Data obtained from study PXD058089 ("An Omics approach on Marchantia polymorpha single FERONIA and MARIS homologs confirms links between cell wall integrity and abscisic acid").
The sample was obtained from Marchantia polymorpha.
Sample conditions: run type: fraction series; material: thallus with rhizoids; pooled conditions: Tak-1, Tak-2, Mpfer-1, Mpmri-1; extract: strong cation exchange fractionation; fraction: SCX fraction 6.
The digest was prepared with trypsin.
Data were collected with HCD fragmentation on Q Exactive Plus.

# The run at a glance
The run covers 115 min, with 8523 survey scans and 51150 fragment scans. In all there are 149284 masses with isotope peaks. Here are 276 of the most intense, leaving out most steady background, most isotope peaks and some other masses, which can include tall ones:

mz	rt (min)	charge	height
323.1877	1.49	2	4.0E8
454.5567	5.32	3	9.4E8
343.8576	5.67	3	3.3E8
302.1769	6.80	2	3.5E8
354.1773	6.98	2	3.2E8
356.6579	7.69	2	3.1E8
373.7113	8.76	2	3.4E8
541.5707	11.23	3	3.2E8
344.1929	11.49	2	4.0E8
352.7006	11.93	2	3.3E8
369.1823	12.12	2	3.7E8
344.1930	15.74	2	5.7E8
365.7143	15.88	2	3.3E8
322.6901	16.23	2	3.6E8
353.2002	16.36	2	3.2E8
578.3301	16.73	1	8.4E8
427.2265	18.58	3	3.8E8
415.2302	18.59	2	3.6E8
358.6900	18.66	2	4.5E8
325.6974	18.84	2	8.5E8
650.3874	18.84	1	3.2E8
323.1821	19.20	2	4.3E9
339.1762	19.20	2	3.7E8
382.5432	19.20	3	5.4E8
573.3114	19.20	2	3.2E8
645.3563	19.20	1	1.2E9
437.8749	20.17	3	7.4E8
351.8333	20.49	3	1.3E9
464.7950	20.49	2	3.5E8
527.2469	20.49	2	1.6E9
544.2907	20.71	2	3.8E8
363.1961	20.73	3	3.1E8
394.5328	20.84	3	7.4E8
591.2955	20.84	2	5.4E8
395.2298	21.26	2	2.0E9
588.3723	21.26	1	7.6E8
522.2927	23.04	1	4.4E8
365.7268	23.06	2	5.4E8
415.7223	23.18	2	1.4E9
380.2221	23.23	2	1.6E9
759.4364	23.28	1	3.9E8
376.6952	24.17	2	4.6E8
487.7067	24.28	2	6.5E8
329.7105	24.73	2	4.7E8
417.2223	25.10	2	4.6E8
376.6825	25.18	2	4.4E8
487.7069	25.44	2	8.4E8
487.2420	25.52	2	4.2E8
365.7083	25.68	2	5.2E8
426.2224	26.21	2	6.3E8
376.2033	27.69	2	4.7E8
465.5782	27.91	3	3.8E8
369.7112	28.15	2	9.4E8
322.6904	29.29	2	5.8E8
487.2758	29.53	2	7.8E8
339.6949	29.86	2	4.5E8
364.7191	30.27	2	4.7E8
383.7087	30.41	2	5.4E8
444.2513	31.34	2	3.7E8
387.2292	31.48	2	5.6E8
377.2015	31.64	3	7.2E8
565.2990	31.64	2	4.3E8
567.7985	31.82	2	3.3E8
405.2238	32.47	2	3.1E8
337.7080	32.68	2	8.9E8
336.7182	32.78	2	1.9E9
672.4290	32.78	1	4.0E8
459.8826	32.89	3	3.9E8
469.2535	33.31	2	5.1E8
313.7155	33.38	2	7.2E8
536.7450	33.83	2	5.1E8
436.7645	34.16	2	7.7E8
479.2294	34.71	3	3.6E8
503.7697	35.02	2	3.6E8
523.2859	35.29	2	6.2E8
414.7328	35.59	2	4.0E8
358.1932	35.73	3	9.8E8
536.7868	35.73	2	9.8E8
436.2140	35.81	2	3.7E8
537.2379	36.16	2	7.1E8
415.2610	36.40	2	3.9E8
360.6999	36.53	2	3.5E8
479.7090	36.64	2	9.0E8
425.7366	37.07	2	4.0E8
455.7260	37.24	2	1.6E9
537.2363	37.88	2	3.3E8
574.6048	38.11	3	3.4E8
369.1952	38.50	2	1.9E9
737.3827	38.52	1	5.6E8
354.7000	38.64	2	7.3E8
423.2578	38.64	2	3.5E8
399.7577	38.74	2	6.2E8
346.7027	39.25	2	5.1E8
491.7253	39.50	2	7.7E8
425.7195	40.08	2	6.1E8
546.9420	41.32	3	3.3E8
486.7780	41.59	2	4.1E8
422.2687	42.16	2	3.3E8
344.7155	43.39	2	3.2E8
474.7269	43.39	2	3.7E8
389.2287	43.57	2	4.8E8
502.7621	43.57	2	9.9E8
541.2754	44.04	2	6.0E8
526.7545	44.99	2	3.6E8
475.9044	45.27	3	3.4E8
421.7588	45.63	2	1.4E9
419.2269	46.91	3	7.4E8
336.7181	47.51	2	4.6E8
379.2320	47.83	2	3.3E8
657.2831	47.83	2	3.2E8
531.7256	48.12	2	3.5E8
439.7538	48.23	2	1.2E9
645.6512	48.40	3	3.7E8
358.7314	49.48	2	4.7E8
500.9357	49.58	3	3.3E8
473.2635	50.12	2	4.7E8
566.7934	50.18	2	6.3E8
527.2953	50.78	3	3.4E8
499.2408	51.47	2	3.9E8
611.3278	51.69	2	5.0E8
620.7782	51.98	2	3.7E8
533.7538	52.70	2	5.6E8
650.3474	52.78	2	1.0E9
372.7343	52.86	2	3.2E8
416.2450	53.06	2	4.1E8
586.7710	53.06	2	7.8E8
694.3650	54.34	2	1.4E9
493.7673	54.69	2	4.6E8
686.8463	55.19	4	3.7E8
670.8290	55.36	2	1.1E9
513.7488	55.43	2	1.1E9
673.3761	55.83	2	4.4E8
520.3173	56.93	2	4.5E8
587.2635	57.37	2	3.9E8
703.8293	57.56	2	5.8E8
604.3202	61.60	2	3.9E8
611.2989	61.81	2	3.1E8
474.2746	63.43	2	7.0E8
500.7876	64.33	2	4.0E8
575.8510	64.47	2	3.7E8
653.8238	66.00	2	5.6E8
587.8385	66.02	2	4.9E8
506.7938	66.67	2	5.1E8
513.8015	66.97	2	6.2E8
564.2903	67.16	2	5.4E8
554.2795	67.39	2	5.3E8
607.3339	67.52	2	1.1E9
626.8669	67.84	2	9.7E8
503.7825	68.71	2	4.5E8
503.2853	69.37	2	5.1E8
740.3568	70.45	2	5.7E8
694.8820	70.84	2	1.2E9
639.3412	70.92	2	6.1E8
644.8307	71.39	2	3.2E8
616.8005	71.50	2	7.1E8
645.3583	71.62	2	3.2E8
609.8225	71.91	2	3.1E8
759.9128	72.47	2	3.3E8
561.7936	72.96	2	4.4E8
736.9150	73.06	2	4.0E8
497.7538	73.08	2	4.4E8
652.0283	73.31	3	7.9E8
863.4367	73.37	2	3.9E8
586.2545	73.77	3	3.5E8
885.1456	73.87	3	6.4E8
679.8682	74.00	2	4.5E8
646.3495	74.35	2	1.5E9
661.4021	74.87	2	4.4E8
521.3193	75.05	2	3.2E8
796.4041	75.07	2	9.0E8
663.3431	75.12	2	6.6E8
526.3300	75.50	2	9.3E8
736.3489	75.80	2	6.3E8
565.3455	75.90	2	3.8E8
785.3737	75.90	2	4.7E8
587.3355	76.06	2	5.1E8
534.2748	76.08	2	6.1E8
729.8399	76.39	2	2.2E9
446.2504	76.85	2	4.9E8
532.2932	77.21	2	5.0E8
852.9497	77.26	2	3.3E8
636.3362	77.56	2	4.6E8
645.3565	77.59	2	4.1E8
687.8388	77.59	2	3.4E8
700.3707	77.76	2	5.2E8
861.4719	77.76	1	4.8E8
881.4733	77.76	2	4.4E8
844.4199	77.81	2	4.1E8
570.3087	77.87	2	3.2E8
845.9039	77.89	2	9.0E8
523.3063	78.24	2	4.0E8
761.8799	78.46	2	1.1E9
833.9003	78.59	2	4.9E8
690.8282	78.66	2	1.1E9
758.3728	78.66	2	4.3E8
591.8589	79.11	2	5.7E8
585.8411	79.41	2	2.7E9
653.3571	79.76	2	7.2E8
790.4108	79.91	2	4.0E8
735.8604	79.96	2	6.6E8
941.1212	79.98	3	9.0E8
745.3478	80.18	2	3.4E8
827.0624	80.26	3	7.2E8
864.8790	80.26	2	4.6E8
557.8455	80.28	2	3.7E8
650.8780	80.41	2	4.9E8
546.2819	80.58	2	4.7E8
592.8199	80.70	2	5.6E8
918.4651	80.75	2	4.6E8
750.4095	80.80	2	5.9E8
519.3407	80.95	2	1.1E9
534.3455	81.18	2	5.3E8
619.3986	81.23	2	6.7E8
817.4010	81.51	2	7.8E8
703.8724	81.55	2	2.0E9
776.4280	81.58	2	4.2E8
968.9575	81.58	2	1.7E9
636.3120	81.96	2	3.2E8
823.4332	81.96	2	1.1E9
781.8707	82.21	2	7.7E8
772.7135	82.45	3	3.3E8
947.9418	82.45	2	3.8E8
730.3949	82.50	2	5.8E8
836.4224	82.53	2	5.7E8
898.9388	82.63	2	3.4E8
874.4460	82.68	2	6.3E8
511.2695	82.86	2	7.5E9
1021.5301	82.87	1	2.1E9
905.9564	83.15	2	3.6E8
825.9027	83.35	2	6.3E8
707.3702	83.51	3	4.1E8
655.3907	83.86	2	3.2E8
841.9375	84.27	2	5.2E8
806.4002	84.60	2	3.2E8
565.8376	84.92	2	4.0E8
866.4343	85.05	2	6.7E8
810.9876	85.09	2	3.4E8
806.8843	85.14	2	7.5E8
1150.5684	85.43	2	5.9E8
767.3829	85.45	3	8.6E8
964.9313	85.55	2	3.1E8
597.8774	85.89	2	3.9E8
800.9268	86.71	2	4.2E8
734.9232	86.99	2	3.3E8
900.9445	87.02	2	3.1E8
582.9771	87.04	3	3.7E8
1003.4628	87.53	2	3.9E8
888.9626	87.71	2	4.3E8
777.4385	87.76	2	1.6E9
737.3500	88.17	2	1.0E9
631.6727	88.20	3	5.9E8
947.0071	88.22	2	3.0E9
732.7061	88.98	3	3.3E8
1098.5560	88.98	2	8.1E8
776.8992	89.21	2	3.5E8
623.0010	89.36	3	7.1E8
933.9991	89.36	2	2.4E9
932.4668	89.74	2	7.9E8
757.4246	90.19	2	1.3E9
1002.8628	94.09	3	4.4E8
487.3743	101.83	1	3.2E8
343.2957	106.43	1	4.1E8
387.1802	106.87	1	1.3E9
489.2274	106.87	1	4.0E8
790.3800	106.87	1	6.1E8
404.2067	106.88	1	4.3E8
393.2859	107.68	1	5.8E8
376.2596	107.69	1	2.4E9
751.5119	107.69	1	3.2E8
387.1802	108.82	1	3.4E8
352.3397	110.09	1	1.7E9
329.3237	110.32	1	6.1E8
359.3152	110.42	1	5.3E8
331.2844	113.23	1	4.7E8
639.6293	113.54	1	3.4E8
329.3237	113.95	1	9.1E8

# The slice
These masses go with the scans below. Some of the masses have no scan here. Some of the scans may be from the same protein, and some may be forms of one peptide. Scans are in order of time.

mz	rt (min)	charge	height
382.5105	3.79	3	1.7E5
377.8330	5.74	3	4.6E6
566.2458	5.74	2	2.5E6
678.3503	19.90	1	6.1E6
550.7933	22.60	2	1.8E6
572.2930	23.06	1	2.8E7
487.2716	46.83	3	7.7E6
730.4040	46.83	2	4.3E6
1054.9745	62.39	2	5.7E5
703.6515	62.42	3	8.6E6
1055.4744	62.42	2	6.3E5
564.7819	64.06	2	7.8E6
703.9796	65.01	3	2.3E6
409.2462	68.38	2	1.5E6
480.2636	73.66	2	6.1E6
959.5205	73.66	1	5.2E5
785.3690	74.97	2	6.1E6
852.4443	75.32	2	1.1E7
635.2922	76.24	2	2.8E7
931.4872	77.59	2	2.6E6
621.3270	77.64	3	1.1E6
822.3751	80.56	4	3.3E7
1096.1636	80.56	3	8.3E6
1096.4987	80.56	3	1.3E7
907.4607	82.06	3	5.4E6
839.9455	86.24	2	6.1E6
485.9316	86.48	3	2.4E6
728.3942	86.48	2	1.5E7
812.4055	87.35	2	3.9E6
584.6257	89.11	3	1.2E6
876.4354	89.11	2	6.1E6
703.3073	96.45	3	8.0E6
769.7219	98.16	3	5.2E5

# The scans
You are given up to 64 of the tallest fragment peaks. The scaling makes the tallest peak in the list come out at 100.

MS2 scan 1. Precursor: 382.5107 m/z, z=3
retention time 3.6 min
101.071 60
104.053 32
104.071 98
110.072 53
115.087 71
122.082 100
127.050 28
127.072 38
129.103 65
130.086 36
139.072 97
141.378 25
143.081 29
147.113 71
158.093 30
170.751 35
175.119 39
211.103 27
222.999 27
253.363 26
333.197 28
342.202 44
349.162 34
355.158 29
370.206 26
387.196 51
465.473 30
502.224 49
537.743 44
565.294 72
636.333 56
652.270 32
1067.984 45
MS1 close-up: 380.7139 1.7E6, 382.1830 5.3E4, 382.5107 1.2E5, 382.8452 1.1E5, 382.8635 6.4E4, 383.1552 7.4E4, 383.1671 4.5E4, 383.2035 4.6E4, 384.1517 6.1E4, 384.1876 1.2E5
Ions assigned: y1 = 175.119, y5 = 565.294, y6 = 636.333, y7++ = 387.196, y9++ = 502.224, y10++ = 537.743, b2 = 143.081, y1-NH3 = 158.093, a2 = 115.087, imm H = 110.072
Putative peptide: AADDHASTTTR [high, 98%]

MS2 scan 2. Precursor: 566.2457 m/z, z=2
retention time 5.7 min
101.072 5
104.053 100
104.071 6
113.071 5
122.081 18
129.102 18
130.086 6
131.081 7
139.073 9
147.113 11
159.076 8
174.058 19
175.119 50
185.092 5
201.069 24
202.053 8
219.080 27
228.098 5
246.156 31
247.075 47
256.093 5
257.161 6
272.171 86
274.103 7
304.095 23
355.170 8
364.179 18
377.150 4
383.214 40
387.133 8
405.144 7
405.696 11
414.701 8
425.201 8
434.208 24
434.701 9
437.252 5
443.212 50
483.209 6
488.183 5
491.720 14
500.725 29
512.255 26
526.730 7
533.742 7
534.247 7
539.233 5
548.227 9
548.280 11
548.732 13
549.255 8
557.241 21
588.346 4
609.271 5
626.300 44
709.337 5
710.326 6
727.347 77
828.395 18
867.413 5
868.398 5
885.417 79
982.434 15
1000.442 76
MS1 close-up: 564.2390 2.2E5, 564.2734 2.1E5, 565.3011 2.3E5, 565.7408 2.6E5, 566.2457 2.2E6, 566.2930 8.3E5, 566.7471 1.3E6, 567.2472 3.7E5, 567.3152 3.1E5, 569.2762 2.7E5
Ions assigned: y1 = 175.119, y2 = 246.156, y3 = 383.214, y4 = 512.255, y5 = 626.300, y6 = 727.347, y6++ = 364.179, y7 = 828.395, y7++ = 414.701, y8 = 885.417, y8++ = 443.212, y9 = 1000.442, y9++ = 500.725, b2 = 247.075, b3 = 304.095, b4 = 405.144, y5-NH3 = 609.271, y6-H2O = 709.337, y6-NH3 = 710.326, y6-H2O++ = 355.170, y7-H2O++ = 405.696, y8-H2O = 867.413, y8-H2O++ = 434.208, y8-NH3++ = 434.701, y9-H2O = 982.434, y9-H2O++ = 491.720, b4-H2O = 387.133, b5-H2O = 488.183, a2 = 219.080, a4 = 377.150, prec-H2O++ = 557.241, internal GT-CO = 131.081, internal GT = 159.076, internal DGT-H2O = 256.093, internal DGT = 274.103, imm M = 104.053
Putative peptide: MDGTTNEHAR [high, 99%]

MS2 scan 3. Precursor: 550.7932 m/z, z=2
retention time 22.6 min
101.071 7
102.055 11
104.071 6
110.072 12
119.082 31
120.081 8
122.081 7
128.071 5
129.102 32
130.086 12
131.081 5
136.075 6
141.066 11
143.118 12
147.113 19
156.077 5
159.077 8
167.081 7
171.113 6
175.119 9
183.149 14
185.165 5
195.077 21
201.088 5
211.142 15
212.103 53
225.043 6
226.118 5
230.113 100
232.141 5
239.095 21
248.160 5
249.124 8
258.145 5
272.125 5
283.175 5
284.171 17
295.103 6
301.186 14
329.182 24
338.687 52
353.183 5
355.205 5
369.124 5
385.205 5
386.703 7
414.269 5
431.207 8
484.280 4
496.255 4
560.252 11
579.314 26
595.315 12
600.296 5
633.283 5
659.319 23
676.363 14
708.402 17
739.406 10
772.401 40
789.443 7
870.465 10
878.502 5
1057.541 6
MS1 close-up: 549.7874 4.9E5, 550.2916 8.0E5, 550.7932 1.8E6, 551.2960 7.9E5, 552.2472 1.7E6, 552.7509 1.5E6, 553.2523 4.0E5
Ions assigned: y1 = 147.113, y2 = 284.171, y3 = 431.207, y4 = 560.252, y5 = 659.319, y6 = 772.401, y6++ = 386.703, b2 = 159.077, b3 = 230.113, b4 = 329.182, y1-H2O = 129.102, y1-NH3 = 130.086, y4-CH4SO = 496.255, y6-CH4SO = 708.402, b2-H2O = 141.066, b3-H2O = 212.103, a2 = 131.081, a4 = 301.186, internal AV-CO = 143.118, internal AV = 171.113, imm E = 102.055, imm H = 110.072
Putative peptide: GTAVLVEM(ox)HK [high, 99%]

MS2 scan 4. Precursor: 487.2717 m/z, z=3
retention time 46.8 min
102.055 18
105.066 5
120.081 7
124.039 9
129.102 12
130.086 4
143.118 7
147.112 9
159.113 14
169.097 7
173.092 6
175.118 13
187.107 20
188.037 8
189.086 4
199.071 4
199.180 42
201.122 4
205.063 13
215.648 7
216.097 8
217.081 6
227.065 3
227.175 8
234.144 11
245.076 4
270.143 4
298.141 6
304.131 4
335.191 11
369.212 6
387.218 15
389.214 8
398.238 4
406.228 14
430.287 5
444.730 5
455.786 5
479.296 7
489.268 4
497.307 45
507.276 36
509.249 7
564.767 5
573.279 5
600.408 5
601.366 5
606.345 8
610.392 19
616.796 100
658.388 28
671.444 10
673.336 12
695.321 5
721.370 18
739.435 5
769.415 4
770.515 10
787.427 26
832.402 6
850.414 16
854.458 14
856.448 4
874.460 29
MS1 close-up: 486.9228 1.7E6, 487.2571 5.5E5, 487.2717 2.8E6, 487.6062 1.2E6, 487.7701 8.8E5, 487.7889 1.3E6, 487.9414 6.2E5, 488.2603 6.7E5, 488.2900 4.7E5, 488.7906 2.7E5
Ions assigned: y1 = 147.112, y2 = 234.144, y3 = 335.191, y4 = 406.228, y5 = 507.276, y6 = 606.345, y7 = 721.370, y8 = 850.414, b4 = 398.238, b5 = 497.307, b6 = 610.392, b7 = 739.435, b8 = 854.458, y1-H2O = 129.102, y1-NH3 = 130.086, y5-H2O = 489.268, y8-H2O = 832.402, b2-NH3++ = 105.066, b5-H2O = 479.296, internal PAT = 270.143, internal PATV = 369.212, imm E = 102.055
Putative peptide: KPATVIEDVTATSK [high, 99%]

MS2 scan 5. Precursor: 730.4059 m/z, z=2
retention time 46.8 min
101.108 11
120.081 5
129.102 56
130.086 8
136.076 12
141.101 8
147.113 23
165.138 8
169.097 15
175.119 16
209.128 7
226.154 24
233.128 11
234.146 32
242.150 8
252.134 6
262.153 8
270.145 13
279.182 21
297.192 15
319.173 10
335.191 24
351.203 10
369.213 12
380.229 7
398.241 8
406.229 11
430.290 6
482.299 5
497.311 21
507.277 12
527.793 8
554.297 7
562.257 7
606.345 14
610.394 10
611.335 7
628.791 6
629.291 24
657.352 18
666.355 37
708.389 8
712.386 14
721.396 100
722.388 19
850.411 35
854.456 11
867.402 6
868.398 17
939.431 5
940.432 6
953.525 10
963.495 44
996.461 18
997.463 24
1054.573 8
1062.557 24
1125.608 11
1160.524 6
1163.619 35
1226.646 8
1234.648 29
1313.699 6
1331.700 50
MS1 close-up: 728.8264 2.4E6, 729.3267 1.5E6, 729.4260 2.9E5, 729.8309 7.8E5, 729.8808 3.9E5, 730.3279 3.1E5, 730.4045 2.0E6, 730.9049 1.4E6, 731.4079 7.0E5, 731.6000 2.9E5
Same neutral mass as scan 4, in a different charge state and at about the same time. The peaks in common include scan 4's b8, y1, y2, y3, y4, y5, y6 and y8.
Ions assigned: y1 = 147.113, y2 = 234.146, y3 = 335.191, y4 = 406.229, y5 = 507.277, y6 = 606.345, y8 = 850.411, y9 = 963.495, y10 = 1062.557, y11 = 1163.619, y12 = 1234.648, y13 = 1331.700, y13++ = 666.355, b2 = 226.154, b3 = 297.192, b4 = 398.241, b5 = 497.311, b6 = 610.394, b8 = 854.456, b9 = 953.525, b10 = 1054.573, b10++ = 527.793, b11 = 1125.608, b12 = 1226.646, b13 = 1313.699, b13++ = 657.352, y1-H2O = 129.102, y1-NH3 = 130.086, b2-NH3 = 209.128, b3-H2O = 279.182, b4-H2O = 380.229, b11-H2O++ = 554.297, a1 = 101.108, prec-H2O++ = 721.396, internal PA-CO = 141.101, internal PA = 169.097, internal PAT-H2O = 252.134, internal PAT = 270.145, internal PATV = 369.213, internal PATVI = 482.299, internal PATVIE = 611.335
Putative peptide: KPATVIEDVTATSK [high, 99%]

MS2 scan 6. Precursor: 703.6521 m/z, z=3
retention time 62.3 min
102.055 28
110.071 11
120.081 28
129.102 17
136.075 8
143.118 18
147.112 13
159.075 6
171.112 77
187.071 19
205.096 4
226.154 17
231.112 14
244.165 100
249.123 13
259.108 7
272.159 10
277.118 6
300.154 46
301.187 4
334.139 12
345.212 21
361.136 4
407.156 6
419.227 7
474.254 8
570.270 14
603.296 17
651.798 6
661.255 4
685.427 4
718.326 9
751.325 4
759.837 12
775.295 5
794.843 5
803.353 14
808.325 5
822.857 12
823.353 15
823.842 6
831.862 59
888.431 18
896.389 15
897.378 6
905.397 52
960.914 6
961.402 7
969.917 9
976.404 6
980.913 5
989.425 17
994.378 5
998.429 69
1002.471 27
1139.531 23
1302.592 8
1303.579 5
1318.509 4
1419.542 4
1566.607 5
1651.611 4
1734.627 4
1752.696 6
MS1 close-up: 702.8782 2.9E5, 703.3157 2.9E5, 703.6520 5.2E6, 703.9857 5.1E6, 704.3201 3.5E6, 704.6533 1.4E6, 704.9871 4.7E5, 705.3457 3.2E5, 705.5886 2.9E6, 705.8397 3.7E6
Ions assigned: y1 = 147.112, y2 = 244.165, y3 = 345.212, y4 = 474.254, y5 = 603.296, y6 = 718.326, y8 = 888.431, y9 = 1002.471, y10 = 1139.531, y10++ = 570.270, y11 = 1302.592, y11++ = 651.798, y13++ = 759.837, y14++ = 803.353, y15++ = 831.862, y16++ = 905.397, y17++ = 969.917, y18++ = 998.429, b2 = 171.112, b3 = 300.154, y1-H2O = 129.102, y2-H2O = 226.154, y13-NH3++ = 751.325, y14-NH3++ = 794.843, y15-H2O++ = 822.857, y15-NH3++ = 823.353, y16-H2O++ = 896.389, y17-H2O++ = 960.914, y17-NH3++ = 961.402, y18-H2O++ = 989.425, a2 = 143.118, a3 = 272.159, internal GE-CO = 159.075, internal GE = 187.071, internal FG = 205.096, internal EF-CO = 249.123, internal EF-H2O = 259.108, internal EF = 277.118, internal GEF = 334.139, internal GSDT = 361.136, internal FGSD = 407.156, imm E = 102.055, imm H = 110.071, imm F = 120.081, imm Y = 136.075
Putative peptide: IGEFGSDTYHNGLDEETPK [high, 99%]

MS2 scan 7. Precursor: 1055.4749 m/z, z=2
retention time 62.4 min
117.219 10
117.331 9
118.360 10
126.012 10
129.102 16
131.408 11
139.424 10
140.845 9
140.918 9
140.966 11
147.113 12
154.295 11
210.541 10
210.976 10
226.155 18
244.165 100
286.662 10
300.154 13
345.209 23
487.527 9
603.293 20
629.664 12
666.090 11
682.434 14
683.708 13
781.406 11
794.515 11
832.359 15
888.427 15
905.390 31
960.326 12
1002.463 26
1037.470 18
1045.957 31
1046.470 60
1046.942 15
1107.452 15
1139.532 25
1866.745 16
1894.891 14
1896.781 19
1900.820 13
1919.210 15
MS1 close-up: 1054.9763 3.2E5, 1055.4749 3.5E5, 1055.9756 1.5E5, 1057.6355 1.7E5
Ions assigned: y1 = 147.113, y2 = 244.165, y3 = 345.209, y5 = 603.293, y8 = 888.427, y9 = 1002.463, y10 = 1139.532, y16++ = 905.390, b3 = 300.154, y1-H2O = 129.102, y2-H2O = 226.155, prec-H2O++ = 1045.957, prec-NH3++ = 1046.470
Putative peptide: IGEFGSDTYHNGLDEETPK isolated at M+1 [fairly high, 90%]

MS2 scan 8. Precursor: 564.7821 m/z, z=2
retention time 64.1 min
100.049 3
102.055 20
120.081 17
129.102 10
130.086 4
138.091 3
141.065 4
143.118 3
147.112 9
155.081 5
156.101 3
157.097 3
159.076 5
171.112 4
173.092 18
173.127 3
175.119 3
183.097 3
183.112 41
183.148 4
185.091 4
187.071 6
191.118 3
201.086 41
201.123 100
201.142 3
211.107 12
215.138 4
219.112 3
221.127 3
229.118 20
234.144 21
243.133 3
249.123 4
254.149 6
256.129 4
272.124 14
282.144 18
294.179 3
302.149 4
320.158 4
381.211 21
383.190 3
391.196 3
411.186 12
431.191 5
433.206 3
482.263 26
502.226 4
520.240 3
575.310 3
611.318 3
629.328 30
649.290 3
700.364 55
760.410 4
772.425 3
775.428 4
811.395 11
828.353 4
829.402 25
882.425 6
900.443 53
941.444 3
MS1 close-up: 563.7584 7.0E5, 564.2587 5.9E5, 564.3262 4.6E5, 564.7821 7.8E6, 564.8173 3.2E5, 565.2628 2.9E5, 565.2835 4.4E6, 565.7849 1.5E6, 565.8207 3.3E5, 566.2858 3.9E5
Ions assigned: y1 = 147.112, y2 = 234.144, y3 = 381.211, y4 = 482.263, y5 = 629.328, y6 = 700.364, y7 = 829.402, y8 = 900.443, b2 = 229.118, y1-H2O = 129.102, y1-NH3 = 130.086, y5-H2O = 611.318, y7-H2O = 811.395, y8-H2O = 882.425, b2-H2O = 211.107, b3-H2O = 282.144, b4-H2O = 411.186, a1 = 102.055, a2 = 201.123, internal VA-CO = 143.118, internal VA = 171.112, internal AE-CO = 173.092, internal AF-CO = 191.118, internal AE = 201.086, internal AF = 219.112, internal FT-CO = 221.127, internal FT = 249.123, internal AEA = 272.124, internal AFT-H2O = 302.149, internal AFT = 320.158, imm F = 120.081
Putative peptide: EVAEAFTFSK [high, 99%]

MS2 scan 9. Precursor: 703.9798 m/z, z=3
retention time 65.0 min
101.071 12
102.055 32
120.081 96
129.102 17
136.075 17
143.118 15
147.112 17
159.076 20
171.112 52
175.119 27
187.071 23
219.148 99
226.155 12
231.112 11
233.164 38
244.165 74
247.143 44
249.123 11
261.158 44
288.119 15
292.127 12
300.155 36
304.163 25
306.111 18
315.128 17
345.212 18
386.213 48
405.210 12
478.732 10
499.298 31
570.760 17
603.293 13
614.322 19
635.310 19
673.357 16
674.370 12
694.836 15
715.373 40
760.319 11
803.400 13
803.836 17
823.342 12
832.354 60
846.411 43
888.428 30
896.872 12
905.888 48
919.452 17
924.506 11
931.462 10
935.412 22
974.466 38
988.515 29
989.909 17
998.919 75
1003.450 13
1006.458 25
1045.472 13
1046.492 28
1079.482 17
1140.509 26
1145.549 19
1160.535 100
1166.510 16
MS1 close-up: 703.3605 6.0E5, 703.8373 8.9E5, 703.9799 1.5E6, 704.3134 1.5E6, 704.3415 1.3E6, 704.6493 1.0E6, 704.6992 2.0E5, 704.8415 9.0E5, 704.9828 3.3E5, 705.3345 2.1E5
Relative to scan 6, this peptide measures about 0.98 Da heavier. Shared peaks include scan 6's b2, b3, y1, y2, y3, y5 and y8. Shifted by that mass, divided by the ion's charge: scan 6's y9 to 1003.450, y10 to 1140.509, y10++ to 570.760, y14++ to 803.836, y15++ to 832.354.
Ions assigned: y1 = 147.112, y2 = 244.165, y3 = 345.212, y5 = 603.293, y8 = 888.428, y9 = 1003.450, y10 = 1140.509, y10++ = 570.760, y14++ = 803.836, y15++ = 832.354, y16++ = 905.888, y18++ = 998.919, b2 = 171.112, b3 = 300.155, y1-H2O = 129.102, y2-H2O = 226.155, y15-H2O++ = 823.342, y18-H2O++ = 989.909, a2 = 143.118, internal FGS = 292.127, imm E = 102.055, imm F = 120.081, imm Y = 136.075
Putative peptide: IGEFGSDTYHN(deam)GLDEETPK [high, 99%]

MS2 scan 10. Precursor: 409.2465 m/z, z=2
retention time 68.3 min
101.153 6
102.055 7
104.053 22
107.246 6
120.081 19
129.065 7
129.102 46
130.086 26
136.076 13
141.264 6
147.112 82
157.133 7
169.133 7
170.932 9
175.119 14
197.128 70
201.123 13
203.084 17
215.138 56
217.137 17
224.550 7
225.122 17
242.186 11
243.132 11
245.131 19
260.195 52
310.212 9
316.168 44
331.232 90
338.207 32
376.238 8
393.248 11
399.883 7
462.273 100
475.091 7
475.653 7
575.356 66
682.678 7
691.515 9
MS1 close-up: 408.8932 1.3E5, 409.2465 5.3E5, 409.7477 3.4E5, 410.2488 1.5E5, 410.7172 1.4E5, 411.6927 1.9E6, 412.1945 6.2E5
Ions assigned: y1 = 147.112, y2 = 260.195, y3 = 331.232, y4 = 462.273, y5 = 575.356, b2 = 243.132, y1-H2O = 129.102, y1-NH3 = 130.086, y2-H2O = 242.186, b2-H2O = 225.122, b3-H2O = 338.207, a1 = 102.055, a2 = 215.138, internal MA = 203.084, internal LM-CO = 217.137, internal LM = 245.131, internal LMA = 316.168, imm M = 104.053
Putative peptide: ELLMALK [fairly high, 95%]

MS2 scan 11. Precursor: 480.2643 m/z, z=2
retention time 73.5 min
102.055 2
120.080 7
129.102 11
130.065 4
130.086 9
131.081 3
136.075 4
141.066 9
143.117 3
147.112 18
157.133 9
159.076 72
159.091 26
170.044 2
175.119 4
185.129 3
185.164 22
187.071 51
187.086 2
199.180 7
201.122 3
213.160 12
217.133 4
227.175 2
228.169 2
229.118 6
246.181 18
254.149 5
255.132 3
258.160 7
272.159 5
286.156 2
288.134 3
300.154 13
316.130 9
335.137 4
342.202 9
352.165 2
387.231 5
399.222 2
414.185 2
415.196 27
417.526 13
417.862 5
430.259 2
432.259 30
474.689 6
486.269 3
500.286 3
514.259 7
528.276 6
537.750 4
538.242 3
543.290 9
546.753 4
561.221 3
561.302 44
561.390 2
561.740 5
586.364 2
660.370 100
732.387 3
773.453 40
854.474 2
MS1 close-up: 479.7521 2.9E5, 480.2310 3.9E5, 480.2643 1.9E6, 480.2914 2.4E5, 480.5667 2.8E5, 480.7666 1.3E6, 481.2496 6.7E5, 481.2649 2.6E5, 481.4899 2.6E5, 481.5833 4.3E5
Ions assigned: y1 = 147.112, y2 = 246.181, y3 = 432.259, y4 = 561.302, y5 = 660.370, y6 = 773.453, y6++ = 387.231, b2 = 187.071, b3 = 300.154, b4 = 399.222, y1-H2O = 129.102, y1-NH3 = 130.086, y2-H2O = 228.169, y4-H2O = 543.290, a2 = 159.076, a3 = 272.159, internal AI-CO = 157.133, internal AI = 185.129, internal IV-CO = 185.164, internal VE-CO = 201.122, internal IV = 213.160, internal VE = 229.118, internal WV-CO = 258.160, internal WV = 286.156, internal EW-CO = 288.134, internal EW = 316.130, internal IVE = 342.202, internal VEW = 415.196, imm E = 102.055, imm W = 159.091
Putative peptide: DAIVEWVK [high, 99%]

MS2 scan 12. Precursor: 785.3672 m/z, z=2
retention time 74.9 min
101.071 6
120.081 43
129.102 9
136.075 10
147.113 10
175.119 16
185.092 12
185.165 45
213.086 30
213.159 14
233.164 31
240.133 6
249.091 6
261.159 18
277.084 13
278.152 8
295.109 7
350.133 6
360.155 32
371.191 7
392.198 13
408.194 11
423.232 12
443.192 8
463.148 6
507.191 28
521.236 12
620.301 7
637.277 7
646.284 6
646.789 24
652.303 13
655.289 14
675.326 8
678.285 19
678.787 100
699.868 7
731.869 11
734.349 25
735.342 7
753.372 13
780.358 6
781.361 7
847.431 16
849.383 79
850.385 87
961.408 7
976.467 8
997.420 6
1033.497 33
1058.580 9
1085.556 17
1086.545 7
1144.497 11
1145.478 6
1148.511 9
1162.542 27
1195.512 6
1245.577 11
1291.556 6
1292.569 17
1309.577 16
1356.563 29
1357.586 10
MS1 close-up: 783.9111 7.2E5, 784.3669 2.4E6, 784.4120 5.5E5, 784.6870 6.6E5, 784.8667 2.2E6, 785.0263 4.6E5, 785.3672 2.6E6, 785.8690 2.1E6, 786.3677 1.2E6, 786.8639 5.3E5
Ions assigned: y1 = 147.113, y2 = 278.152, y3 = 392.198, y4 = 521.236, y5 = 620.301, y6 = 734.349, y7 = 847.431, y8 = 976.467, y9 = 1033.497, y10 = 1162.542, y11 = 1309.577, y11++ = 655.289, b2 = 261.159, b3 = 408.194, b11 = 1292.569, y1-H2O = 129.102, y11-CH4SO = 1245.577, y11-H2O = 1291.556, y11-H2O++ = 646.284, a2 = 233.164, prec-CH4SO++ = 753.372, internal M(ox)EGE = 463.148, imm F = 120.081
Putative peptide: FLM(ox)EGEINVENMK [high, 99%]

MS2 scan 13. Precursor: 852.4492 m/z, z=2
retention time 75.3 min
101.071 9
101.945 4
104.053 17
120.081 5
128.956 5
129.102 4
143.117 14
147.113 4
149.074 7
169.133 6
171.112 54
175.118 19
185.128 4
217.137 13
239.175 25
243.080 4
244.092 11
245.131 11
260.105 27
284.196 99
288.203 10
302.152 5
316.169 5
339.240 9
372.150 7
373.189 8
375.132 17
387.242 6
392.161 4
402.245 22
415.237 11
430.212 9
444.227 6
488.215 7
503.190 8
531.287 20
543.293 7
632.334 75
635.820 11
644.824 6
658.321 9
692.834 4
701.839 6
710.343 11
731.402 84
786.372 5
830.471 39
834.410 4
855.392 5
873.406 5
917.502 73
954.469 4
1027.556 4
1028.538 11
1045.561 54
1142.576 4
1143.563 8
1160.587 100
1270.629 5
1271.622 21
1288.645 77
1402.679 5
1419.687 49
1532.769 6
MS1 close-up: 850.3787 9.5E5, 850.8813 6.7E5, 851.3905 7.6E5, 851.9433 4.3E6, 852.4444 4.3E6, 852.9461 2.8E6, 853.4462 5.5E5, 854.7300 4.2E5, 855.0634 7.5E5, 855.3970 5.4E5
Ions assigned: y1 = 175.118, y2 = 288.203, y3 = 402.245, y4 = 531.287, y5 = 632.334, y6 = 731.402, y7 = 830.471, y8 = 917.502, y9 = 1045.561, y10 = 1160.587, y11 = 1288.645, y11++ = 644.824, y12 = 1419.687, y12++ = 710.343, y13 = 1532.769, b2 = 171.112, b3 = 284.196, b4 = 415.237, b5 = 543.293, b6 = 658.321, b7 = 786.372, b8 = 873.406, y9-H2O = 1027.556, y9-NH3 = 1028.538, y10-H2O = 1142.576, y10-NH3 = 1143.563, y11-H2O = 1270.629, y11-NH3 = 1271.622, y11-H2O++ = 635.820, y12-NH3++ = 701.839, b8-H2O = 855.392, b9-H2O = 954.469, a2 = 143.117, a4 = 387.242, internal AI = 185.128, internal IM-CO = 217.137, internal QD = 244.092, internal IM = 245.131, internal MQ = 260.105, internal AIM = 316.169, internal QDQ = 372.150, internal IMQ = 373.189, internal MQD = 375.132, internal AIMQ = 444.227, internal IMQD = 488.215, internal MQDQ = 503.190, imm Q = 101.071, imm M = 104.053
Putative peptide: VAIMQDQSVVTENLR isolated at M+1 [high, 99%]

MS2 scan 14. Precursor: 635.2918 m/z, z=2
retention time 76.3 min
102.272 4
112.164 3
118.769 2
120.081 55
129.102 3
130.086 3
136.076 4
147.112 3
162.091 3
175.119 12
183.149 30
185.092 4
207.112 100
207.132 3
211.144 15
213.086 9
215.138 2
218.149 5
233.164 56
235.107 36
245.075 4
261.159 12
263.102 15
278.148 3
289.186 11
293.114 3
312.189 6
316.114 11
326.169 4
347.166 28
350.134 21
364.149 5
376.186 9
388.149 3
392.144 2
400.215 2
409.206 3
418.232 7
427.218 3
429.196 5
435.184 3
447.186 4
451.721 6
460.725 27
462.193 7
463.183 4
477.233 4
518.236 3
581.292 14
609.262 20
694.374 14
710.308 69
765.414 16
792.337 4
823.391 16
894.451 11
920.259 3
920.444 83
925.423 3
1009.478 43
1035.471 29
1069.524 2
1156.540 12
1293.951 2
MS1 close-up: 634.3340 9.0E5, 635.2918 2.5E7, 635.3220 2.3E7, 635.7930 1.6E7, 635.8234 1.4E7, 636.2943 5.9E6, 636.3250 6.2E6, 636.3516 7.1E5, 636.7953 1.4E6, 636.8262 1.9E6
Ions assigned: y1 = 175.119, y3 = 347.166, y4 = 462.193, y5 = 609.262, y6 = 710.308, y7 = 823.391, y8 = 920.444, y8++ = 460.725, y9 = 1035.471, y9++ = 518.236, b2 = 235.107, b3 = 350.134, b4 = 447.186, y8-H2O++ = 451.721, a2 = 207.112, internal PI-CO = 183.149, internal DP-CO = 185.092, internal PI = 211.144, internal DP = 213.086, internal IT = 215.138, internal FD = 263.102, internal PIT = 312.189, internal DPI = 326.169, internal TFD = 364.149, internal DPIT = 427.218, internal ITFD = 477.233, imm F = 120.081
Putative peptide: SFDPITFDGDR [high, 99%]
Probable second peptide in the scan: LFDEALYEAAK/2 at m/z 635.32, with y1 = 147.112, y2 = 218.149, b2 = 261.159, y3 = 289.186, b3 = 376.186, y4 = 418.232, y5 = 581.292, y6 = 694.374, y7 = 765.414, y8 = 894.451, y9 = 1009.478

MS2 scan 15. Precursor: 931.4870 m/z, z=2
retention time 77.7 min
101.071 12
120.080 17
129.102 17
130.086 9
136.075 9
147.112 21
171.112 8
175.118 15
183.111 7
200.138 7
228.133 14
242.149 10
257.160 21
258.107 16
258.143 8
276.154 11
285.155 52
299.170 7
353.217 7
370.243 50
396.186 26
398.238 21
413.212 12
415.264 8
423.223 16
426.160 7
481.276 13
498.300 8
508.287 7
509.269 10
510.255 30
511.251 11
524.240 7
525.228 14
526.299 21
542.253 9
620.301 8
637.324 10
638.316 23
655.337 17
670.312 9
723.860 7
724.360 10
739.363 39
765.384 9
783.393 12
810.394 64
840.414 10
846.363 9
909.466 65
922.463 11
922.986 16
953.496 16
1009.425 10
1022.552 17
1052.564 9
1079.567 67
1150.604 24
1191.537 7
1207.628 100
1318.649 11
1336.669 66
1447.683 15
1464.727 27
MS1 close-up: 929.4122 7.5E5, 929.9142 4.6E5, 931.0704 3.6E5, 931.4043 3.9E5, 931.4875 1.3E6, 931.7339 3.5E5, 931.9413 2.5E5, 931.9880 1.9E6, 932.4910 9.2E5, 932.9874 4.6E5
Ions assigned: y1 = 147.112, y2 = 276.154, y3 = 423.223, y4 = 510.255, y5 = 638.316, y6 = 739.363, y7 = 810.394, y8 = 909.466, y9 = 1022.552, y10 = 1079.567, y11 = 1150.604, y12 = 1207.628, y13 = 1336.669, y14 = 1464.727, b2 = 171.112, b3 = 228.133, b4 = 285.155, b5 = 398.238, b6 = 526.299, b7 = 655.337, b9 = 783.393, b10 = 840.414, b11 = 953.496, b12 = 1052.564, y1-H2O = 129.102, y1-NH3 = 130.086, y2-H2O = 258.143, y5-H2O = 620.301, y13-H2O = 1318.649, y14-NH3 = 1447.683, y14-H2O++ = 723.860, y14-NH3++ = 724.360, b6-H2O = 508.287, b6-NH3 = 509.269, b7-H2O = 637.324, b9-H2O = 765.384, a3 = 200.138, a4 = 257.160, a5 = 370.243, a6 = 498.300, prec-H2O++ = 922.463, internal LQ = 242.149, internal QE = 258.107, internal GLQ = 299.170, imm Q = 101.071, imm F = 120.080
Putative peptide: LGGGLQEGAGIVATQSFEK [high, 99%]

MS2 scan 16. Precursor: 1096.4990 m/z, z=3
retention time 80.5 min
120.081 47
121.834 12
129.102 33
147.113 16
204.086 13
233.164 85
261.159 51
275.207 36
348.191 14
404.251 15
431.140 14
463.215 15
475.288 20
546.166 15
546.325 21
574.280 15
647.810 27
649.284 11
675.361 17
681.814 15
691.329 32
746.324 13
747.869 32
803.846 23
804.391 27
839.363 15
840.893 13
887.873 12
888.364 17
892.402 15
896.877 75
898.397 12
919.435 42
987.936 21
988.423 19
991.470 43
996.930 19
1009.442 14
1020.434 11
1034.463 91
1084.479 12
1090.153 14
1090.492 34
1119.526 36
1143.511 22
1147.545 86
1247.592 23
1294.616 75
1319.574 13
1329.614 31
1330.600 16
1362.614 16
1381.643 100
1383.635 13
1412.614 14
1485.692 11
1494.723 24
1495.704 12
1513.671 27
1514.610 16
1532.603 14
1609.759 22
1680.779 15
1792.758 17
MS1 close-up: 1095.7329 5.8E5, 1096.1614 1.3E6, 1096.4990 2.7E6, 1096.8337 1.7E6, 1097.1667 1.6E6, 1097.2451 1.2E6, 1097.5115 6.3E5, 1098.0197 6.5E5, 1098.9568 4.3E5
Ions assigned: y1 = 147.113, y2 = 275.207, y3 = 404.251, y4 = 475.288, y5 = 546.325, y6 = 675.361, y8 = 919.435, y9 = 1034.463, y10 = 1147.545, y10++ = 574.280, y11 = 1294.616, y11++ = 647.810, y12 = 1381.643, y12++ = 691.329, y13 = 1494.723, y13++ = 747.869, y14 = 1609.759, y15 = 1680.779, y15++ = 840.893, y18++ = 1020.434, y19++ = 1084.479, y25++ = 1412.614, y27++ = 1513.671, y27+++ = 1009.442, b2 = 261.159, b3 = 348.191, b4 = 463.215, b6 = 649.284, b8 = 892.402, b9 = 991.470, b10 = 1119.526, b11 = 1247.592, b12 = 1362.614, b12++ = 681.814, b13++ = 746.324, b14++ = 803.846, b15++ = 839.363, b16 = 1792.758, b16++ = 896.877, b18++ = 996.930, y1-H2O = 129.102, b16-H2O++ = 887.873, b16-NH3++ = 888.364, b18-H2O++ = 987.936, b18-NH3++ = 988.423, a2 = 233.164, prec-H2O+++ = 1090.153, prec-NH3+++ = 1090.492, internal DEDA = 431.140, imm F = 120.081
Putative peptide: IFSDGEKDVQQDEDADLSFLDDEEAAEKK isolated at M+1 [high, 99%]

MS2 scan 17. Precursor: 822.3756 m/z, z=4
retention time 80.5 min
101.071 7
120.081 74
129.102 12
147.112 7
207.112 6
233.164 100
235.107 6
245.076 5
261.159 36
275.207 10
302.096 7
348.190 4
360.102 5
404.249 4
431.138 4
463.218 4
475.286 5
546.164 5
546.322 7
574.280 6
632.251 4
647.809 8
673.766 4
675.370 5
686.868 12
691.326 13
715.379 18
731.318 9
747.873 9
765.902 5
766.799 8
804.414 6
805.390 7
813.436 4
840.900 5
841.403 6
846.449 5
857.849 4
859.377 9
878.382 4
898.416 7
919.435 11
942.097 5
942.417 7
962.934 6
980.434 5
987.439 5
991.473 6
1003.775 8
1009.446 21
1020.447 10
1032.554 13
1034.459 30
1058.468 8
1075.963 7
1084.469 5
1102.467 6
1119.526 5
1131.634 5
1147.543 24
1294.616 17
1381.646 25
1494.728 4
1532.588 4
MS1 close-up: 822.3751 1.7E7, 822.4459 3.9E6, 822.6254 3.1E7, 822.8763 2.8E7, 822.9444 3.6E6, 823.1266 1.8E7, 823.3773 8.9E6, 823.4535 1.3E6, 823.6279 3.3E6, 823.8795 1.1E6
Ions assigned: y1 = 147.112, y2 = 275.207, y3 = 404.249, y4 = 475.286, y5 = 546.322, y6 = 675.370, y7 = 804.414, y8 = 919.435, y9 = 1034.459, y10 = 1147.543, y10++ = 574.280, y11 = 1294.616, y11++ = 647.809, y12 = 1381.646, y12++ = 691.326, y13 = 1494.728, y13++ = 747.873, y14++ = 805.390, y15++ = 840.900, y16++ = 898.416, y17++ = 962.934, y18++ = 1020.447, y19++ = 1084.469, y25+++ = 942.097, y26+++ = 980.434, y27+++ = 1009.446, y28+++ = 1058.468, b2 = 261.159, b3 = 348.190, b4 = 463.218, b9 = 991.473, b10 = 1119.526, y1-H2O = 129.102, y19-NH3++ = 1075.963, a2 = 233.164, internal FS-CO = 207.112, internal FS = 235.107, internal DE = 245.076, internal DGE = 302.096, internal DED = 360.102, internal DEDA = 431.138, imm Q = 101.071, imm F = 120.081, y15++ isotope = 841.403
Putative peptide: IFSDGEKDVQQDEDADLSFLDDEEAAEKK [high, 99%]

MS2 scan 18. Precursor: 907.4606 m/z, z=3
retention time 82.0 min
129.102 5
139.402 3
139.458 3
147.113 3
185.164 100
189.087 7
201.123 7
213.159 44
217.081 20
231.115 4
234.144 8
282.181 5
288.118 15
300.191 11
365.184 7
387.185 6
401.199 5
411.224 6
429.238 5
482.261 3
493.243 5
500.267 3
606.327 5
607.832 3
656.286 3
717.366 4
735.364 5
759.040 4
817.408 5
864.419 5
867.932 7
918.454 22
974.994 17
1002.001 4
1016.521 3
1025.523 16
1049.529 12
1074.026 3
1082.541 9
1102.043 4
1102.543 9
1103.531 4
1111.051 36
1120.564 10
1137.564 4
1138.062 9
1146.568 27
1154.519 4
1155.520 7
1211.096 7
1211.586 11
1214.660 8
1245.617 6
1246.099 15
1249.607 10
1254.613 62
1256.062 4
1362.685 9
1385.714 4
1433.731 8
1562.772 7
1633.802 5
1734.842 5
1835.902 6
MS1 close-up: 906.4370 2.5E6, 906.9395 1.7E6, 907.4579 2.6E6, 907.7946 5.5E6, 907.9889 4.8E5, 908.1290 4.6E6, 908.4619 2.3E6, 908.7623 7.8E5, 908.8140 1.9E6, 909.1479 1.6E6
Ions assigned: y1 = 147.113, y2 = 234.144, y3 = 365.184, y4 = 493.243, y5 = 606.327, y6 = 735.364, y7 = 864.419, y9 = 1049.529, y10 = 1120.564, y11 = 1249.607, y12 = 1362.685, y13 = 1433.731, y13++ = 717.366, y14 = 1562.772, y15 = 1633.802, y15++ = 817.408, y16 = 1734.842, y16++ = 867.932, y17 = 1835.902, y17++ = 918.454, y18++ = 974.994, y19++ = 1025.523, y20++ = 1082.541, y21++ = 1111.051, y22++ = 1146.568, y23++ = 1211.096, y24++ = 1254.613, b2 = 213.159, b3 = 300.191, b4 = 429.238, b5 = 500.267, y1-H2O = 129.102, y10-H2O = 1102.543, y10-NH3 = 1103.531, y19-H2O++ = 1016.521, y20-NH3++ = 1074.026, y21-H2O++ = 1102.043, y22-H2O++ = 1137.564, y22-NH3++ = 1138.062, y24-NH3++ = 1246.099, b3-H2O = 282.181, b4-H2O = 411.224, b5-H2O = 482.261, a2 = 185.164, internal SE-CO = 189.087, internal IS = 201.123, internal SE = 217.081, internal SEA = 288.118, internal KEE = 387.185
Putative peptide: VISEAGNTLTTAEALEAGKEELQMSK [high, 99%]

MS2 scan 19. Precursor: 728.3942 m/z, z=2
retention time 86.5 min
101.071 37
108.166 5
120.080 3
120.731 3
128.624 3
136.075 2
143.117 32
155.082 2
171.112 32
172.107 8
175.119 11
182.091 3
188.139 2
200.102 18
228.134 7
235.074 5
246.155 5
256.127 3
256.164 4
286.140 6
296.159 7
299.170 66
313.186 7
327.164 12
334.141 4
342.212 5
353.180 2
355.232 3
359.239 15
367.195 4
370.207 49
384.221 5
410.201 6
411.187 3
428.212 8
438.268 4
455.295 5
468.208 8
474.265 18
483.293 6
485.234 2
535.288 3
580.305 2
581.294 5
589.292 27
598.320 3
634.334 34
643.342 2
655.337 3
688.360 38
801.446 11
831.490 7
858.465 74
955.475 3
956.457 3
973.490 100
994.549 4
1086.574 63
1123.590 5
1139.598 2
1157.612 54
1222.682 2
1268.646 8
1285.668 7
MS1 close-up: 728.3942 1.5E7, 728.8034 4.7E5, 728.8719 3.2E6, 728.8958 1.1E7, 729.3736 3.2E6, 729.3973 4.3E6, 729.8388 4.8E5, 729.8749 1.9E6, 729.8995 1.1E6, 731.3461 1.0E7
Ions assigned: y1 = 175.119, y2 = 246.155, y3 = 359.239, y4 = 474.265, y5 = 589.292, y6 = 688.360, y7 = 801.446, y8 = 858.465, y9 = 973.490, y10 = 1086.574, y11 = 1157.612, y12 = 1285.668, y12++ = 643.342, b2 = 171.112, b3 = 299.170, b4 = 370.207, b5 = 483.293, b6 = 598.320, b7 = 655.337, y3-NH3 = 342.212, y9-H2O = 955.475, y9-NH3 = 956.457, y11-H2O = 1139.598, y12-NH3 = 1268.646, y12-H2O++ = 634.334, b4-NH3 = 353.180, b6-H2O = 580.305, b6-NH3 = 581.294, a2 = 143.117, a5 = 455.295, internal QA-CO = 172.107, internal QA = 200.102, internal VQ = 228.134, internal LDG = 286.140, internal QAL = 313.186, internal QALD = 428.212, imm Q = 101.071
Putative peptide: AVQALDGLVDDLAR [high, 99%]

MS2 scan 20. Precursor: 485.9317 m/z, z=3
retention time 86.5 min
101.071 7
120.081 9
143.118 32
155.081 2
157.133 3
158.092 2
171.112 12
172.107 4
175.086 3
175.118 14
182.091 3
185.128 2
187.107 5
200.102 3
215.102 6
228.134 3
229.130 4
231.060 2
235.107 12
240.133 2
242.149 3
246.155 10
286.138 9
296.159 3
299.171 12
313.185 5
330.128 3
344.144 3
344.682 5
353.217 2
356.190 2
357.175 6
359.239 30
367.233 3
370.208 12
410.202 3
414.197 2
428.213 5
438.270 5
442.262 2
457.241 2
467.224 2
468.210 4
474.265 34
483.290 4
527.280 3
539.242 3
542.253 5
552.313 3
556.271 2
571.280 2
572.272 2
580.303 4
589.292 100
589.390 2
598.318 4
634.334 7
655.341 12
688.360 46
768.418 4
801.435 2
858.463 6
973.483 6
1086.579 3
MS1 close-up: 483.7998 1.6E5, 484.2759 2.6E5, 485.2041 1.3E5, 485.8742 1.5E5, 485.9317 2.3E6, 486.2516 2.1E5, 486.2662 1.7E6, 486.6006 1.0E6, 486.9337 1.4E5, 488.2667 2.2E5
Same neutral mass as scan 19, in a different charge state and at about the same time. Recurring here: that scan's y2, y3, y4, y5, y6, y8, y9 and y10.
Ions assigned: y1 = 175.118, y2 = 246.155, y3 = 359.239, y4 = 474.265, y5 = 589.292, y6 = 688.360, y6++ = 344.682, y8 = 858.463, y9 = 973.483, y10 = 1086.579, b2 = 171.112, b3 = 299.171, b4 = 370.208, b5 = 483.290, b6 = 598.318, b7 = 655.341, b8 = 768.418, y1-NH3 = 158.092, y2-NH3 = 229.130, y4-NH3 = 457.241, y5-H2O = 571.280, y5-NH3 = 572.272, y12-H2O++ = 634.334, b6-H2O = 580.303, a2 = 143.118, internal AL-CO = 157.133, internal QA-CO = 172.107, internal AL = 185.128, internal VD-CO = 187.107, internal QA = 200.102, internal VD = 215.102, internal VQ = 228.134, internal DD = 231.060, internal LDG = 286.138, internal QAL = 313.185, internal VDD = 330.128, internal DDL = 344.144, internal ALDG = 357.175, internal QALD = 428.213, imm Q = 101.071
Putative peptide: AVQALDGLVDDLAR [high, 99%]

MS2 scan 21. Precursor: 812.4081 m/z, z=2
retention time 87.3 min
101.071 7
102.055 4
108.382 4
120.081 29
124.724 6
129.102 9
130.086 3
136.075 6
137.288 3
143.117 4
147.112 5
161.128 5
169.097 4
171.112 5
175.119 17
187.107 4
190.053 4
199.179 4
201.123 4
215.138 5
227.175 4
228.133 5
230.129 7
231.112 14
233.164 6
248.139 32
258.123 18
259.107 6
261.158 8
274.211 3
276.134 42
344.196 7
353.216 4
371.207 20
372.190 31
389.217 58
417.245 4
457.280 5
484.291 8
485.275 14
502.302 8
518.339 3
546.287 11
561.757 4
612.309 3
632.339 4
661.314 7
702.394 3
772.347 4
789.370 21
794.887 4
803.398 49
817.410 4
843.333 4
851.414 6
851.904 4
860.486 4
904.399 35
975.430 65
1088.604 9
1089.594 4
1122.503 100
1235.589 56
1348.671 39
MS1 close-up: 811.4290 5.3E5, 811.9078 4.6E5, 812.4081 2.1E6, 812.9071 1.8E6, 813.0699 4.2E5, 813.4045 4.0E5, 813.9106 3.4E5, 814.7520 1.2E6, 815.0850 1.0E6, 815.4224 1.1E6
Ions assigned: y1 = 175.119, y3 = 417.245, y4 = 546.287, y5 = 661.314, y6 = 789.370, y7 = 904.399, y8 = 975.430, y9 = 1122.503, y9++ = 561.757, y10 = 1235.589, y11 = 1348.671, b2 = 276.134, b3 = 389.217, b4 = 502.302, y6-NH3 = 772.347, b2-H2O = 258.123, b2-NH3 = 259.107, b3-H2O = 371.207, b3-NH3 = 372.190, b4-H2O = 484.291, b4-NH3 = 485.275, b5-NH3 = 632.339, b6-H2O = 702.394, a1 = 101.071, a2 = 248.139, prec-H2O++ = 803.398, internal LL-CO = 199.179, internal LL = 227.175, internal FL-CO = 233.164, internal FL = 261.158, imm E = 102.055, imm F = 120.081
Putative peptide: QFLLFADQDELER [high, 99%]

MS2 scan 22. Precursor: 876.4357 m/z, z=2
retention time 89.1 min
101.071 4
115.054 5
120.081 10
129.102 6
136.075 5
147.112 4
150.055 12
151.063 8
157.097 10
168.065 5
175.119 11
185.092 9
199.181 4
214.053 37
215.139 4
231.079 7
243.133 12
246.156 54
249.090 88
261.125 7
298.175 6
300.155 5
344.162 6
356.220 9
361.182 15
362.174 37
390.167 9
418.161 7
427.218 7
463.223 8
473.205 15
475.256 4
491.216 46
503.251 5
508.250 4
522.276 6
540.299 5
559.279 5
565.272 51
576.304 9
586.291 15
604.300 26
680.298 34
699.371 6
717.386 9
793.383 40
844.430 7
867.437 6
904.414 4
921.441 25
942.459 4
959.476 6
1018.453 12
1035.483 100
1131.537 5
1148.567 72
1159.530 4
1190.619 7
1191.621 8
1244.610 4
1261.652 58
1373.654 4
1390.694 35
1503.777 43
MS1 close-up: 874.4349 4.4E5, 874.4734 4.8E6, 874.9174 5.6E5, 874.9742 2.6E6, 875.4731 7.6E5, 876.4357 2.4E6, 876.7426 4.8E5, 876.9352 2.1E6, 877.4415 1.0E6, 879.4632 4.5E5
Ions assigned: y1 = 175.119, y2 = 246.156, y3 = 361.182, y4 = 508.250, y5 = 565.272, y6 = 680.298, y7 = 793.383, y8 = 921.441, y9 = 1035.483, y10 = 1148.567, y11 = 1261.652, y12 = 1390.694, y13 = 1503.777, b2 = 249.090, b3 = 362.174, b4 = 491.216, b5 = 604.300, b6 = 717.386, b8 = 959.476, b11 = 1244.610, y8-NH3 = 904.414, y9-NH3 = 1018.453, y10-NH3 = 1131.537, b2-CH4SO = 185.092, b2-H2O = 231.079, b3-CH4SO = 298.175, b3-H2O = 344.162, b4-CH4SO = 427.218, b4-H2O = 473.205, b5-CH4SO = 540.299, b5-H2O = 586.291, b6-H2O = 699.371, b8-NH3 = 942.459, a4 = 463.223, a5 = 576.304, prec-CH4SO++ = 844.430, internal LE-CO = 215.139, internal LE = 243.133, internal M(ox)L = 261.125, internal LEL = 356.220, internal M(ox)LE = 390.167, internal M(ox)LEL = 503.251, imm Q = 101.071, imm F = 120.081
Putative peptide: TM(ox)LELLNQLDGFDAR [high, 99%]

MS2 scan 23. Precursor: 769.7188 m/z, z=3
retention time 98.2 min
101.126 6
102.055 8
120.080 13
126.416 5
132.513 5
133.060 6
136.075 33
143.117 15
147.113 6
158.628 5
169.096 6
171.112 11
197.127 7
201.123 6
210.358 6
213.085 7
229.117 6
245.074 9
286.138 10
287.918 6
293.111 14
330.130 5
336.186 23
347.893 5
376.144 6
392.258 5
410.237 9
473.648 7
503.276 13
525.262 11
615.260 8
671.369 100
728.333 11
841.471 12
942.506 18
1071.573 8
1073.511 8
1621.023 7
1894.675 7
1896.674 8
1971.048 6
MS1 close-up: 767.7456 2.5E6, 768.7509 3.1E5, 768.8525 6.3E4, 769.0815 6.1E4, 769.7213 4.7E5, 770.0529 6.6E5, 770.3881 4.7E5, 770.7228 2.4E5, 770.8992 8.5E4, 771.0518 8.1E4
Ions assigned: y1 = 147.113, y4 = 503.276, y6 = 671.369, y6++ = 336.186, y8 = 841.471, y10 = 1071.573, b2 = 171.112, b3 = 286.138, b6 = 615.260, b7 = 728.333, b10 = 1073.511, a2 = 143.117, internal PA = 169.096, internal VP = 197.127, internal LD-CO = 201.123, internal LD = 229.117, internal DE = 245.074, internal YE = 293.111, internal EEA = 330.130, internal PALQ = 410.237, internal PALQD = 525.262, imm E = 102.055, imm Y = 136.075
Putative peptide: GLDEEALTMLYETAVPALQDK [high, 99%]

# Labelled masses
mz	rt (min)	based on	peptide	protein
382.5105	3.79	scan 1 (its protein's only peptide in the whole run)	AADDHASTTTR	Uncharacterized protein (A0A176VFV5) (rests on one peptide)
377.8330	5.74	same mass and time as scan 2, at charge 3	MDGTTNEHAR	protein disulfide-isomerase (A0A176WQY8)
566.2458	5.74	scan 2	MDGTTNEHAR	protein disulfide-isomerase (A0A176WQY8)
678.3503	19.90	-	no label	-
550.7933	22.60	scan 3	GTAVLVEM(ox)HK	protein-histidine N-methyltransferase (A0AAF6C1H8)
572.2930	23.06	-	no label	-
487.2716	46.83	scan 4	KPATVIEDVTATSK	protein disulfide-isomerase (A0A176WQY8)
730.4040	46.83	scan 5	KPATVIEDVTATSK	protein disulfide-isomerase (A0A176WQY8)
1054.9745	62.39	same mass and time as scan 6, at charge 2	IGEFGSDTYHNGLDEETPK	protein-histidine N-methyltransferase (A0AAF6C1H8)
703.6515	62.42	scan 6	IGEFGSDTYHNGLDEETPK	protein-histidine N-methyltransferase (A0AAF6C1H8)
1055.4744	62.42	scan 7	IGEFGSDTYHNGLDEETPK isolated at M+1	protein-histidine N-methyltransferase (A0AAF6C1H8)
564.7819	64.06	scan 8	EVAEAFTFSK	protein disulfide-isomerase (A0A176WQY8)
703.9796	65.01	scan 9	IGEFGSDTYHN(deam)GLDEETPK	protein-histidine N-methyltransferase (A0AAF6C1H8)
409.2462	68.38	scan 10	ELLMALK	protein-histidine N-methyltransferase (A0AAF6C1H8)
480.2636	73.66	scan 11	DAIVEWVK	protein disulfide-isomerase (A0A176WQY8)
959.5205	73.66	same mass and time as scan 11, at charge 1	DAIVEWVK	protein disulfide-isomerase (A0A176WQY8)
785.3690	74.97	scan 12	FLM(ox)EGEINVENMK	protein disulfide-isomerase (A0A176WQY8)
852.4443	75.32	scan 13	VAIMQDQSVVTENLR isolated at M+1	protein-histidine N-methyltransferase (A0AAF6C1H8)
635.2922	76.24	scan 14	SFDPITFDGDR	protein disulfide-isomerase (A0A176WQY8)
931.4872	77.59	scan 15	LGGGLQEGAGIVATQSFEK	protein-histidine N-methyltransferase (A0AAF6C1H8)
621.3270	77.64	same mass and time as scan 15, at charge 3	LGGGLQEGAGIVATQSFEK	protein-histidine N-methyltransferase (A0AAF6C1H8)
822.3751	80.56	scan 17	IFSDGEKDVQQDEDADLSFLDDEEAAEKK	protein disulfide-isomerase (A0A176WQY8)
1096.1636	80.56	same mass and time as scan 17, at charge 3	IFSDGEKDVQQDEDADLSFLDDEEAAEKK	protein disulfide-isomerase (A0A176WQY8)
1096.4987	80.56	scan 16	IFSDGEKDVQQDEDADLSFLDDEEAAEKK isolated at M+1	protein disulfide-isomerase (A0A176WQY8)
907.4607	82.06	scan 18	VISEAGNTLTTAEALEAGKEELQMSK	protein-histidine N-methyltransferase (A0AAF6C1H8)
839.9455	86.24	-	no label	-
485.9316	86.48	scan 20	AVQALDGLVDDLAR	protein-histidine N-methyltransferase (A0AAF6C1H8)
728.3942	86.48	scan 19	AVQALDGLVDDLAR	protein-histidine N-methyltransferase (A0AAF6C1H8)
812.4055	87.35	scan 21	QFLLFADQDELER	protein disulfide-isomerase (A0A176WQY8)
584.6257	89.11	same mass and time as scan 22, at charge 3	TM(ox)LELLNQLDGFDAR	AAA+ ATPase domain-containing protein (A0A176WL91)
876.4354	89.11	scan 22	TM(ox)LELLNQLDGFDAR	AAA+ ATPase domain-containing protein (A0A176WL91)
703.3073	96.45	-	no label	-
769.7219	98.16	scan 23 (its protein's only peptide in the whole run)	GLDEEALTMLYETAVPALQDK	Ribosomal RNA-processing protein 12-like conserved domain-containing protein (A0AAF6AU24) (rests on one peptide)

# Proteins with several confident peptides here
- Scans 2, 4, 5, 8, 11, 12, 14, 16, 17 and 21: 8 peptides of protein disulfide-isomerase (AXG93_1162s1200, A0A176WQY8). These scans cover residues 42-70, 232-239, 301-310, 370-382, 456-468, 552-561, 579-589 and 611-624 of its 711 residues.
- Scans 3, 6, 7, 9, 10, 13, 15, 18, 19 and 20: 7 peptides of protein-histidine N-methyltransferase (Mp_7g19620, A0AAF6C1H8). These scans cover residues 26-39, 106-124, 225-234, 416-430, 468-493, 605-623 and 646-652 of its 684 residues.